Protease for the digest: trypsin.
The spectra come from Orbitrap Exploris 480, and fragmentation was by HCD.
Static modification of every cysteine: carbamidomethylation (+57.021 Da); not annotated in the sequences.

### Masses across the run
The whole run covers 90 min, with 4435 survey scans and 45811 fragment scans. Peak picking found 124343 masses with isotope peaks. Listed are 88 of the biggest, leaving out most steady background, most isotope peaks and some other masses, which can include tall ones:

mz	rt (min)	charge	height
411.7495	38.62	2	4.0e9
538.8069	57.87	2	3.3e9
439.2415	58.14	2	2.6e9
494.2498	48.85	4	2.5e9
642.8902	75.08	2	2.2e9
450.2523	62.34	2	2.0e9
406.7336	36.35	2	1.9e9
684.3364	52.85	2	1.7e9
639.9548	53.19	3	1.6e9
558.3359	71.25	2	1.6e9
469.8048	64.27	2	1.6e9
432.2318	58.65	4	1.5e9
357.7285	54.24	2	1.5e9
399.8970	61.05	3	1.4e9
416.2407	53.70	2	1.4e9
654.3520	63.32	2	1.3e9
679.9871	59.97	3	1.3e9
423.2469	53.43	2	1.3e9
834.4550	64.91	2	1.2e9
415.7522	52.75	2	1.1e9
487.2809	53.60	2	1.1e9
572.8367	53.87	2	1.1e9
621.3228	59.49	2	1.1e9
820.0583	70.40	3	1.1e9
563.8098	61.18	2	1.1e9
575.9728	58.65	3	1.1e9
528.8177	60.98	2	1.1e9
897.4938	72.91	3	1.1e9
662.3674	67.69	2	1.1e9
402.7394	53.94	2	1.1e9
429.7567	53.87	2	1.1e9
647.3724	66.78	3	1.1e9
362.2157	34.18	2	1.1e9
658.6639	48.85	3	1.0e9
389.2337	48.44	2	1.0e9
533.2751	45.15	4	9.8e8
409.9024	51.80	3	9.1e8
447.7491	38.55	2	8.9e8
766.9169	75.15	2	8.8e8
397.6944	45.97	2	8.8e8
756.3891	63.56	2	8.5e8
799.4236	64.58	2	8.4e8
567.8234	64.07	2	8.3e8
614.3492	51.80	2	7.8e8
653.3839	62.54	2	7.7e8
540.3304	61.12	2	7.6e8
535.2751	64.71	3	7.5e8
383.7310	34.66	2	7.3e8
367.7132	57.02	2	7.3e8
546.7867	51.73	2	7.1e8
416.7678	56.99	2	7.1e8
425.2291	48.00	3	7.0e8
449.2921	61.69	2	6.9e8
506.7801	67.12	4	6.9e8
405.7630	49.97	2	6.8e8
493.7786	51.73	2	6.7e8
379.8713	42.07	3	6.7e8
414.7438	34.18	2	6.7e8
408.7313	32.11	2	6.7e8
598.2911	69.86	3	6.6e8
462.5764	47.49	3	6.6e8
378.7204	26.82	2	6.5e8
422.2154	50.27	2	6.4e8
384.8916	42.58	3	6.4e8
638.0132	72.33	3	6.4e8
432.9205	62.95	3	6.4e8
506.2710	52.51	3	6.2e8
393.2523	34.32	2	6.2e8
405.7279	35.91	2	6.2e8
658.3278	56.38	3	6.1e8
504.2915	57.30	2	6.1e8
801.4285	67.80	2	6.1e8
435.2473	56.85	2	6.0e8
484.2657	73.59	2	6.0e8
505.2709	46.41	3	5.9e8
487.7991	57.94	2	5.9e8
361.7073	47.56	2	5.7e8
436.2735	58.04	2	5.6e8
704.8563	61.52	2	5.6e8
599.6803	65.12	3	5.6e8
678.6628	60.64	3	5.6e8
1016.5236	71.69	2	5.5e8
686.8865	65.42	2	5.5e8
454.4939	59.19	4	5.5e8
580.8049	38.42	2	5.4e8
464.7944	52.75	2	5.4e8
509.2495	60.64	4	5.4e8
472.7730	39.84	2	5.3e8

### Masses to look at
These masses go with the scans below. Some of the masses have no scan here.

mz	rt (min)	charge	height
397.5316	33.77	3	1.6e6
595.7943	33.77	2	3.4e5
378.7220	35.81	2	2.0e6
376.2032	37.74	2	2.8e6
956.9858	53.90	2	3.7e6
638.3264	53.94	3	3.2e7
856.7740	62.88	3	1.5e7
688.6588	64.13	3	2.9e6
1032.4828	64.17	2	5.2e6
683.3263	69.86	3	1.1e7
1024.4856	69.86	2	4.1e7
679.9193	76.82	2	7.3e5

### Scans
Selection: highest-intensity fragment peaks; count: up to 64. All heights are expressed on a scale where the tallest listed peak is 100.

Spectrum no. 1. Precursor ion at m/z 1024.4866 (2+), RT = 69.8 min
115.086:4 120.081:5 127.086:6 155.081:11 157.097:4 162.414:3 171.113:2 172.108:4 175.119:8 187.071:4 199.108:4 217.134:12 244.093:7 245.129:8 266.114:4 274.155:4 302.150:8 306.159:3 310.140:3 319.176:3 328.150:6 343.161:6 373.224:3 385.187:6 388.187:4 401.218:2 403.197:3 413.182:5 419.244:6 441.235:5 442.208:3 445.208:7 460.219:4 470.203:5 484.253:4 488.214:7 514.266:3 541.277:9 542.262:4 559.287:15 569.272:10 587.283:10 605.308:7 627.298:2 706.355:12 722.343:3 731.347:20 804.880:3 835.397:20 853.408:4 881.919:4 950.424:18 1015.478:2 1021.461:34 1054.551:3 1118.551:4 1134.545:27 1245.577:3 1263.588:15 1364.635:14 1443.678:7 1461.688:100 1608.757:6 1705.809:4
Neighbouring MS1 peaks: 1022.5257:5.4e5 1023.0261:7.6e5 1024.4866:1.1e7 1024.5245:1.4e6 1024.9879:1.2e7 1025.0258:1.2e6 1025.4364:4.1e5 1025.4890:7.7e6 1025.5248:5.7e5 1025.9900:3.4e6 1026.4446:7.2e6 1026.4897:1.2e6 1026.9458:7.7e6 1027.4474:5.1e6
Ions assigned:
- y13, 1461.688
- y9, 1021.461
- y10, 1134.545
- y7, 835.397
- y13^2, 731.347
- y8, 950.424
- y11, 1263.588
- a6, 559.287
- y12, 1364.635
- internal PF-CO, 217.134
- y6, 706.355
- internal GP, 155.081
- b6-H2O, 569.272
- b6, 587.283
- internal PF, 245.129
- y1, 175.119
- internal GPF, 302.150
- y5, 605.308
- internal GEG, 244.093
- internal PTE, 328.150
- y14, 1608.757
- y3, 419.244
- internal GP-CO, 127.086
- b4, 343.161
- F immonium, 120.081
- internal PTEL, 441.235
- y16^2, 881.919
- internal GE, 187.071
- b2, 157.097
- y15^2, 853.408
- y15, 1705.809
- internal PT, 199.108
- internal PTE-H2O, 310.140
- y2, 306.159
- y13-H2O^2, 722.343
- y11-H2O, 1245.577
- y14^2, 804.880
- internal PTELAD, 627.298
- prec-H2O^2, 1015.478
- internal PT-CO, 171.113
Sequences that fit:
1) VGEGPFPTELADETGELMR (0.99)

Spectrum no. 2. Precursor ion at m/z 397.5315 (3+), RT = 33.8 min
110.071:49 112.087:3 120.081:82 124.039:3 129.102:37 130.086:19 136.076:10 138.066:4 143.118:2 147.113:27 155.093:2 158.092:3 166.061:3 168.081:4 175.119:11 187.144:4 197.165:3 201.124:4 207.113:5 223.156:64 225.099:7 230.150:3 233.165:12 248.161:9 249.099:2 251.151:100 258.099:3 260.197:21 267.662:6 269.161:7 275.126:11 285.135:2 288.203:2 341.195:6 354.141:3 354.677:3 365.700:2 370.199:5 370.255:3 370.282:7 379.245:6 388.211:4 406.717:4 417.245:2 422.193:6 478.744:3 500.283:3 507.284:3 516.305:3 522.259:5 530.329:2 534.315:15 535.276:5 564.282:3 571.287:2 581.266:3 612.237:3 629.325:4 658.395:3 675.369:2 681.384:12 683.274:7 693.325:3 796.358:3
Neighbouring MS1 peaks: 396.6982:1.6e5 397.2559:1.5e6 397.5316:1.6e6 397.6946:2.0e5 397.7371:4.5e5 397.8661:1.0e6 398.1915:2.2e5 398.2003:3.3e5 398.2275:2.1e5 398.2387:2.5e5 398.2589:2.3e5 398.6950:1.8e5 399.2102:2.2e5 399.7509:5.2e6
Ions assigned:
- F immonium, 120.081
- H immonium, 110.071
- y1-H2O, 129.102
- y1, 147.113
- y1-NH3, 130.086
- y2, 248.161
- y10^2, 522.259
- a2, 207.113
- y7^2, 406.717
- y9^2, 478.744
- y2-H2O, 230.150
- y6, 675.369
Sequences that fit:
1) FSGSHQDAITK (0.85)
2) something else (0.15)

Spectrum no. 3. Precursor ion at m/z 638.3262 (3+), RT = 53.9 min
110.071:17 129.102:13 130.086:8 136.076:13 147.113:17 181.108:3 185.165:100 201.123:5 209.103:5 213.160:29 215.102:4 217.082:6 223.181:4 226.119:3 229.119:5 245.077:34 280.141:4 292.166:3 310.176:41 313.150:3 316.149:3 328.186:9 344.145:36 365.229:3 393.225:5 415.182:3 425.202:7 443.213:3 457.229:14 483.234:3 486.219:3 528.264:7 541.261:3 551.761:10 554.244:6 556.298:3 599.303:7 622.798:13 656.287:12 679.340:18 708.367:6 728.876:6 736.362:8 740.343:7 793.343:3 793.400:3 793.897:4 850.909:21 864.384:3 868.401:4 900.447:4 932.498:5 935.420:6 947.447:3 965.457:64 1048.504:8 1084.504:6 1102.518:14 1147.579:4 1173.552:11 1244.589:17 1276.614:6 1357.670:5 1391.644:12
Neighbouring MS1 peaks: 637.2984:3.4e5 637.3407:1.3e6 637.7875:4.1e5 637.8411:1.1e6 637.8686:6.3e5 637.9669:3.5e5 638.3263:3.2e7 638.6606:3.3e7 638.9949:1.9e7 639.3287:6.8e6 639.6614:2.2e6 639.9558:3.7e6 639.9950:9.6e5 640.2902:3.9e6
Ions assigned:
- a2, 185.165
- y8, 965.457
- y2, 310.176
- internal VDE, 344.145
- internal DE, 245.077
- b2, 213.160
- y15^2, 850.909
- y12^2, 679.340
- y1, 147.113
- y11, 1244.589
- H immonium, 110.071
- b4, 457.229
- y9, 1102.518
- Y immonium, 136.076
- y1-H2O, 129.102
- y11^2, 622.798
- internal PQSVED, 656.287
- y10, 1173.552
- y9^2, 551.761
- b3, 328.186
- y1-NH3, 130.086
- y6, 740.343
- y3, 425.202
- y9-H2O, 1084.504
- internal DE-CO, 217.082
- y4, 554.244
- y13^2, 728.876
- internal EV, 229.119
- internal EV-CO, 201.123
- y12, 1357.670
- internal AH, 209.103
- internal IAAH, 393.225
- y16^2, 900.447
- internal AAH, 280.141
- y7, 868.401
- y14^2 13C, 793.897
- internal VD, 215.102
- y14^2, 793.400
- internal AH-CO, 181.108
- internal VDEV, 443.213
- internal PQSVE, 541.261
- b5, 556.298
- y8^2, 483.234
- internal SVE, 316.149
- y8-H2O, 947.447
- y2-H2O, 292.166
- internal PQ, 226.119
- internal PQS, 313.150
Sequences that fit:
1) LVDEVIAAHPQSVEDYK (0.99)

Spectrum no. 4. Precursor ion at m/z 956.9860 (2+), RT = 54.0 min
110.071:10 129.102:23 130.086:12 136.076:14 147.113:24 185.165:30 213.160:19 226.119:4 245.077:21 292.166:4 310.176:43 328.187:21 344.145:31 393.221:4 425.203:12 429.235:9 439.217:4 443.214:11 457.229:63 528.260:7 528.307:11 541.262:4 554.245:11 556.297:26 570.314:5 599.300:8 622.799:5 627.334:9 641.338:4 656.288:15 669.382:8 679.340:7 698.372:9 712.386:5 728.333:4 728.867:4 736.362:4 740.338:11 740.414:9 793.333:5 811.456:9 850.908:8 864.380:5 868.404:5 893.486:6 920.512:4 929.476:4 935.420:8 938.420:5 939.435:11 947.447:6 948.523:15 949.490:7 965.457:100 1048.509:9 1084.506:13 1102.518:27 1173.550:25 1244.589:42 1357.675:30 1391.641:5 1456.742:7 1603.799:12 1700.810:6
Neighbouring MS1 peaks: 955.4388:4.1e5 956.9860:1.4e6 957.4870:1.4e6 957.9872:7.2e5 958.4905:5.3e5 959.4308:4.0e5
The same neutral mass as scan 3, in a different charge state and at about the same time. Shared peaks include scan 3's y8, y9, y10, y11, y11^2, y12, y12^2 and y15^2.
Ions assigned:
- y8, 965.457
- b4, 457.229
- y2, 310.176
- y11, 1244.589
- internal VDE, 344.145
- a2, 185.165
- y12, 1357.675
- y9, 1102.518
- b5, 556.297
- y10, 1173.550
- y1, 147.113
- y1-H2O, 129.102
- b3, 328.187
- internal DE, 245.077
- b2, 213.160
- internal PQSVED, 656.288
- b9, 948.523
- Y immonium, 136.076
- y9-H2O, 1084.506
- y3, 425.203
- b15, 1603.799
- y1-NH3, 130.086
- y6, 740.338
- y4, 554.245
- internal VDEV, 443.214
- H immonium, 110.071
- b7, 740.414
- a4, 429.235
- b8, 811.456
- b6, 669.382
- y15^2, 850.908
- y12^2, 679.340
- y13, 1456.742
- y8-H2O, 947.447
- y15, 1700.810
- y7, 868.404
- y11^2, 622.799
- y2-H2O, 292.166
- internal PQSVE, 541.262
- internal PQ, 226.119
- internal IAAH, 393.221
- b4-H2O, 439.217
Sequences that fit:
1) LVDEVIAAHPQSVEDYK (0.99)

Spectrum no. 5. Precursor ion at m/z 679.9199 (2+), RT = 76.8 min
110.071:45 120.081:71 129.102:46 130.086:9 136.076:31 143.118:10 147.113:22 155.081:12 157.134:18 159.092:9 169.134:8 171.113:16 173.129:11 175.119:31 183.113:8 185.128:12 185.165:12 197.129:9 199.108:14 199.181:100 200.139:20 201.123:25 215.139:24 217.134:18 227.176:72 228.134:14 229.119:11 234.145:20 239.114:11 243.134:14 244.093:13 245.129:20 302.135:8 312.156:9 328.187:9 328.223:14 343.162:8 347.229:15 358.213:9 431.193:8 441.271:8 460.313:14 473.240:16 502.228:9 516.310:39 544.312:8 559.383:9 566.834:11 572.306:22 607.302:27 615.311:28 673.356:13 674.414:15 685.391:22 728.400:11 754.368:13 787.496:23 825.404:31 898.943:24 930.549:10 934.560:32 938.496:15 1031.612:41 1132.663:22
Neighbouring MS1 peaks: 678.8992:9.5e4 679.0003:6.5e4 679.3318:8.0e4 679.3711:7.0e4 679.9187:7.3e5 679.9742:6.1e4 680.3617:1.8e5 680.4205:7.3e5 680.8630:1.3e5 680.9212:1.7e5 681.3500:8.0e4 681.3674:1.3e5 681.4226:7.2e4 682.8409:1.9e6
Ions assigned:
- a2, 199.181
- b2, 227.176
- F immonium, 120.081
- y1-H2O, 129.102
- y9, 1031.612
- y9^2, 516.310
- y8, 934.560
- internal LS, 201.123
- internal IT, 215.139
- y7, 787.496
- y10, 1132.663
- internal PFLDVI, 685.391
- internal PFLDV, 572.306
- y1, 147.113
- y2, 234.145
- internal PF, 245.129
- internal PF-CO, 217.134
- internal TP-CO, 171.113
- internal PFLD, 473.240
- y6, 674.414
- y3, 347.229
- internal TP, 199.108
- y4, 460.313
- b3, 328.223
- y10^2, 566.834
- internal LD, 229.119
- internal LS-CO, 173.129
- y1-NH3, 130.086
- internal LDV, 328.187
- internal PFL, 358.213
- internal IT-H2O, 197.129
- y5, 559.383
- internal LS-H2O, 183.113
- internal LDVI, 441.271
Sequences that fit:
1) LITPFLDVILSK (0.99)

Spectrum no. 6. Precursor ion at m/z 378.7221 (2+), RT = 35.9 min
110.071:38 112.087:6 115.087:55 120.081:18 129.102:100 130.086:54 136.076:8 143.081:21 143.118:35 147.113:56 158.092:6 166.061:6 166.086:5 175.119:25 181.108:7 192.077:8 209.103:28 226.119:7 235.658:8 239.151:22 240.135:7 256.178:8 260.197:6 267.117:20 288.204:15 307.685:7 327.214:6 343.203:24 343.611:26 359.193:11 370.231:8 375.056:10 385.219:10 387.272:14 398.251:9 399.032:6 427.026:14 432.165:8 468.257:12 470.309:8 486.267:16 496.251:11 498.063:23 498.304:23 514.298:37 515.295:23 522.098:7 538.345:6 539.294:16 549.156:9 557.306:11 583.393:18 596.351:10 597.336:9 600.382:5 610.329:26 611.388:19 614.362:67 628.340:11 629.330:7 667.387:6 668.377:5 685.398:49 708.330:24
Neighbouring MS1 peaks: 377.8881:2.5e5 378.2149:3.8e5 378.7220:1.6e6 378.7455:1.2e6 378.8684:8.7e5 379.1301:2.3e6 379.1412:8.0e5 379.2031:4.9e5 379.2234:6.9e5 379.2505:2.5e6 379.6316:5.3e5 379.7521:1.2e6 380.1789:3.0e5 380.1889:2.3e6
Ions assigned:
- y1-H2O, 129.102
- y5, 614.362
- y1, 147.113
- a2, 115.087
- y1-NH3, 130.086
- y6, 685.398
- b6, 610.329
- y6^2, 343.203
- y4, 515.295
- b5-H2O^2, 239.151
- b2, 143.081
- internal VRPD, 468.257
- y3, 359.193
- y5-H2O, 596.351
- b4, 398.251
- y5-NH3, 597.336
- y5^2, 307.685
- R-NH3 immonium, 112.087
- internal AVR, 327.214
- y6-H2O, 667.387
- y6-NH3, 668.377
Sequences that fit:
1) AAVRPDK (0.98)

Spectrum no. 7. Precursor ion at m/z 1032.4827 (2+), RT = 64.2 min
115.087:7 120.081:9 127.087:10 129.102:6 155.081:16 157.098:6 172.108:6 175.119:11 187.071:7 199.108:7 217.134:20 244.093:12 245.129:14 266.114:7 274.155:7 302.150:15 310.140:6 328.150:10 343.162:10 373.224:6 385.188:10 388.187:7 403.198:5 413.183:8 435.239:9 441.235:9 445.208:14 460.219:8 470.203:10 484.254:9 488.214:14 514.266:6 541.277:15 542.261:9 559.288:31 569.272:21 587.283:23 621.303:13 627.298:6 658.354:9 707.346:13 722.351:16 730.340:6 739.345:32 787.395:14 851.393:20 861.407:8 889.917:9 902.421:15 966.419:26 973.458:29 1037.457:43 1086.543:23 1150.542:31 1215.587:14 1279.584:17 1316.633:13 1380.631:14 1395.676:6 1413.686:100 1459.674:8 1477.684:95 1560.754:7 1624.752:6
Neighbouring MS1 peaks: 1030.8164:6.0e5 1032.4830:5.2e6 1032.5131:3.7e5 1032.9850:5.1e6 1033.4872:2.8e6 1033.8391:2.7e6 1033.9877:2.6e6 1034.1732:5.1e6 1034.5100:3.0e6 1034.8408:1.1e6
Against scan 1, this peptide measures about 15.99 Da heavier. Shared peaks include scan 1's b2, b4, b6 and y1. Moved by the same mass: scan 1's y3 to 435.239, y5 to 621.303, y6 to 722.351, y7 to 851.393, y8 to 966.419.
Ions assigned:
- y13-CH4SO, 1413.686
- y13, 1477.684
- y9, 1037.457
- y13^2, 739.345
- y10, 1150.542
- a6, 559.288
- y9-CH4SO, 973.458
- y8, 966.419
- b6, 587.283
- y10-CH4SO, 1086.543
- b6-H2O, 569.272
- y7, 851.393
- internal PF-CO, 217.134
- y11, 1279.584
- y6, 722.351
- internal GP, 155.081
- y8-CH4SO, 902.421
- internal GPF, 302.150
- y7-CH4SO, 787.395
- y11-CH4SO, 1215.587
- internal PF, 245.129
- y12, 1380.631
- y5, 621.303
- y13-CH4SO^2, 707.346
- y12-CH4SO, 1316.633
- internal GEG, 244.093
- y1, 175.119
- internal PTE, 328.150
- b4, 343.162
- internal GP-CO, 127.087
- F immonium, 120.081
- y16^2, 889.917
- internal PTEL, 441.235
- y3, 435.239
- y6-CH4SO, 658.354
- y13-H2O, 1459.674
- y15^2, 861.407
- y14-CH4SO, 1560.754
- internal PT, 199.108
- internal GE, 187.071
- y14, 1624.752
- a2, 129.102
- y13-H2O^2, 730.340
- internal PTE-H2O, 310.140
- b2, 157.098
- internal PTELAD, 627.298
Sequences that fit:
1) VGEGPFPTELADETGELM(+15.99)R (0.99)

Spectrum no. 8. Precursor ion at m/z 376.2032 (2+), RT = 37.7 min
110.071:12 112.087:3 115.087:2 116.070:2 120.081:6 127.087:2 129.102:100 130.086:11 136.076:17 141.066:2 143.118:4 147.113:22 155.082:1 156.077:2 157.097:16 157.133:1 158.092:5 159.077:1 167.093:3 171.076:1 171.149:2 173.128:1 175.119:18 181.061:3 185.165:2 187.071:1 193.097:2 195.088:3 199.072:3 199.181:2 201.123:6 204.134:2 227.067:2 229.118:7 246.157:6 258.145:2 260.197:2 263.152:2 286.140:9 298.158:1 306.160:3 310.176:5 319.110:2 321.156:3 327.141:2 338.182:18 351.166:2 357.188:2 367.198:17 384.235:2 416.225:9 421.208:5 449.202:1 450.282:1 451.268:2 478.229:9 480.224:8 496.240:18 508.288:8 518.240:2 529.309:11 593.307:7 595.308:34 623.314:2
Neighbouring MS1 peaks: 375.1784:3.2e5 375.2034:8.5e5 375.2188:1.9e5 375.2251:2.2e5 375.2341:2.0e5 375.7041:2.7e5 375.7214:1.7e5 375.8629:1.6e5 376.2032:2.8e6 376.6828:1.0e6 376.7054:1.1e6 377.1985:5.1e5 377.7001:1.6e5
Ions assigned:
- a2, 129.102
- y5, 595.308
- y1, 147.113
- y4, 496.240
- Y immonium, 136.076
- y3, 367.198
- b2, 157.097
- y1-NH3, 130.086
- y4-H2O, 478.229
- internal VEG, 286.140
- internal VE, 229.118
- internal VE-CO, 201.123
- y2, 310.176
- internal EG-CO, 159.077
- y5^2, 298.158
- internal VEGY, 449.202
- internal EG, 187.071
Sequences that fit:
1) GVVEGYK (0.95)

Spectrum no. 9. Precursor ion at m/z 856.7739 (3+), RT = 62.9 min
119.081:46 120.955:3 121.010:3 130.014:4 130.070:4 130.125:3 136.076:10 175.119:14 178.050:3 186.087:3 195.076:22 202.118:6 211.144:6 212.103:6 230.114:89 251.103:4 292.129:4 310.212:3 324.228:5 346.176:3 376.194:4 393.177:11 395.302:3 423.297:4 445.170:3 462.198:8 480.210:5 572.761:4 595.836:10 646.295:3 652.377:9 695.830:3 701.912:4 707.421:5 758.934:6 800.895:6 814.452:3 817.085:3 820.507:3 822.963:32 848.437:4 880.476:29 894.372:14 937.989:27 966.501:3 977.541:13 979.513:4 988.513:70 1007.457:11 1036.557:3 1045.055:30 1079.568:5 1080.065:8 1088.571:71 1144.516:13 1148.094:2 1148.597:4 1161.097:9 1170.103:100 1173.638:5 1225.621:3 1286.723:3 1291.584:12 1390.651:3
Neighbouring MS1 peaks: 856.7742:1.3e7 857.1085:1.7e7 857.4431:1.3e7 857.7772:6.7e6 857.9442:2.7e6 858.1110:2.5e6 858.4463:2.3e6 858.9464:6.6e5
Ions assigned:
- y21^2, 1170.103
- b2, 230.114
- y20^2, 1088.571
- y18^2, 988.513
- y15^2, 822.963
- y19^2, 1045.055
- y17^2, 937.989
- y1, 175.119
- y9, 977.541
- b3, 393.177
- Y immonium, 136.076
- y11^2, 595.836
- y21-H2O^2, 1161.097
- y12^2, 652.377
- y20-NH3^2, 1080.065
- b4-H2O, 462.198
- y14^2, 758.934
- b2-H2O, 212.103
- a2, 202.118
- y20-H2O^2, 1079.568
- y11-NH3, 1173.638
- b4, 480.210
- y13^2, 701.912
- internal QY, 292.129
- internal YS, 251.103
- y18-H2O^2, 979.513
- y12-NH3, 1286.723
- y22-NH3^2, 1225.621
- y15-NH3^2, 814.452
Sequences that fit:
1) TQYSLTDDQNVLGRPSGFTITVR (0.99)

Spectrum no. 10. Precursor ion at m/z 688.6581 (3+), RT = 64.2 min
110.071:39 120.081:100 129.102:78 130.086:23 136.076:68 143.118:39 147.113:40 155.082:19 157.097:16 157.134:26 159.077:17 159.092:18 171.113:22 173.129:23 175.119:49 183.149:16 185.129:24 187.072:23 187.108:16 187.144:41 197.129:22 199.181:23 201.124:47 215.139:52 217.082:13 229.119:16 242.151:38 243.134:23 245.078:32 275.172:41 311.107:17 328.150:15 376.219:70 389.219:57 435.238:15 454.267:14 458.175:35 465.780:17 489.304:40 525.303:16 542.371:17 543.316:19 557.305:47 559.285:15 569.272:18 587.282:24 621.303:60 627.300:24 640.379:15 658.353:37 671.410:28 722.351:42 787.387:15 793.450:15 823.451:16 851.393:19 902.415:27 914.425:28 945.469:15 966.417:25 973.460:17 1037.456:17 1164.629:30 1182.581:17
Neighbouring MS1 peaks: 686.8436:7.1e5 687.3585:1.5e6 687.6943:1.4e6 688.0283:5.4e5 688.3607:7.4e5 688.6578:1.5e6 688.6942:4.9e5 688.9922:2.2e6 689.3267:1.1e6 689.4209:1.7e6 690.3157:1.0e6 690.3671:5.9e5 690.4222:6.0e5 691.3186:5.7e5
Same neutral mass as scan 7, in a different charge state and at about the same time. The peaks in common include scan 7's b6, y1, y3, y5, y6, y7, y8 and y9.
Ions assigned:
- F immonium, 120.081
- a2, 129.102
- y5, 621.303
- y1, 175.119
- y5-CH4SO, 557.305
- y6, 722.351
- y6-CH4SO, 658.353
- b9, 914.425
- y8, 966.417
- b6, 587.282
- internal PTELAD, 627.300
- y7, 851.393
- b6-H2O, 569.272
- y9-CH4SO, 973.460
- y9, 1037.456
- b2, 157.097
- a6, 559.285
- internal PTE, 328.150
- y3, 435.238
Sequences that fit:
1) VGEGPFPTELADETGELM(+15.99)R (0.99)

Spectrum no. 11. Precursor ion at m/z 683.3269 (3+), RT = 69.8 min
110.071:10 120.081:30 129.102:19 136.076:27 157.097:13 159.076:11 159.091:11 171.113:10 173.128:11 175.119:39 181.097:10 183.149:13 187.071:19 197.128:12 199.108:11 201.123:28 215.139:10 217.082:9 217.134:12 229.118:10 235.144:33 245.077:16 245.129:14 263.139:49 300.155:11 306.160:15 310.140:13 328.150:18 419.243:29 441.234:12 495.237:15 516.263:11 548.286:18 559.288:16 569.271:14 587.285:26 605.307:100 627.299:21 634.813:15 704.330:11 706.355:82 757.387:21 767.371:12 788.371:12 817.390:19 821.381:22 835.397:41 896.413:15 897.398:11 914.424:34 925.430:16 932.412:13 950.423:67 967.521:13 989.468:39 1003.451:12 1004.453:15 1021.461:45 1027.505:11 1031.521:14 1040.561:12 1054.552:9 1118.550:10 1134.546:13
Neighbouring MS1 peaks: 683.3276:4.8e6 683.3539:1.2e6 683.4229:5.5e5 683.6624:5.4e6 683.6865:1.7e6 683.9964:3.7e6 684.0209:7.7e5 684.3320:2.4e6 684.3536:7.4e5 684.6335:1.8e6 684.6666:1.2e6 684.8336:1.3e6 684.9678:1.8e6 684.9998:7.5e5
Same neutral mass as scan 1, at another charge and at about the same time. The peaks in common include scan 1's y2, y3, y5, y6, y7, y8, y9 and y10.
Ions assigned:
- y5, 605.307
- y6, 706.355
- y8, 950.423
- y9, 1021.461
- y7, 835.397
- y1, 175.119
- b9, 914.424
- F immonium, 120.081
- y3, 419.243
- b6, 587.285
- internal PTELAD, 627.299
- y7-H2O, 817.390
- a2, 129.102
- internal GE, 187.071
- internal PTE, 328.150
- y4, 548.286
- a6, 559.288
- internal DE, 245.077
- y9-H2O 13C, 1004.453
- y2, 306.160
- b9-H2O, 896.413
- b6-H2O, 569.271
- internal PF, 245.129
- y10, 1134.546
- b2, 157.097
- internal PTE-H2O, 310.140
- y8-H2O, 932.412
- y9-H2O, 1003.451
- b8-H2O, 767.371
- internal PF-CO, 217.134
- internal PTEL, 441.234
- internal LAD, 300.155
- internal PT, 199.108
- b10, 1027.505
- internal TG, 159.076
- internal PT-H2O, 181.097
- internal PT-CO, 171.113
- internal DE-CO, 217.082
Sequences that fit:
1) VGEGPFPTELADETGELMR (0.99)
Likely interfering peptide: VTITCEIISPIAM(+15.99)EEGLR (3+, m/z 683.35): b2 201.123, b6 704.330, y7 821.381, y9 1031.521, y10 1118.550

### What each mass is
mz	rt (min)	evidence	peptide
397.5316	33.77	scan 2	FSGSHQDAITK
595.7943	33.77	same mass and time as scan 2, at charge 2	FSGSHQDAITK
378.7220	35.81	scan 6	AAVRPDK
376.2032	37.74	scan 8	GVVEGYK
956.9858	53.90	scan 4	LVDEVIAAHPQSVEDYK
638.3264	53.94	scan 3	LVDEVIAAHPQSVEDYK
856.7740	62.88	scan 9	TQYSLTDDQNVLGRPSGFTITVR
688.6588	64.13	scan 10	VGEGPFPTELADETGELM(+15.99)R
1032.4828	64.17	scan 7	VGEGPFPTELADETGELM(+15.99)R
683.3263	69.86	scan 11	VGEGPFPTELADETGELMR
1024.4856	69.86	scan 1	VGEGPFPTELADETGELMR
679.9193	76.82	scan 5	LITPFLDVILSK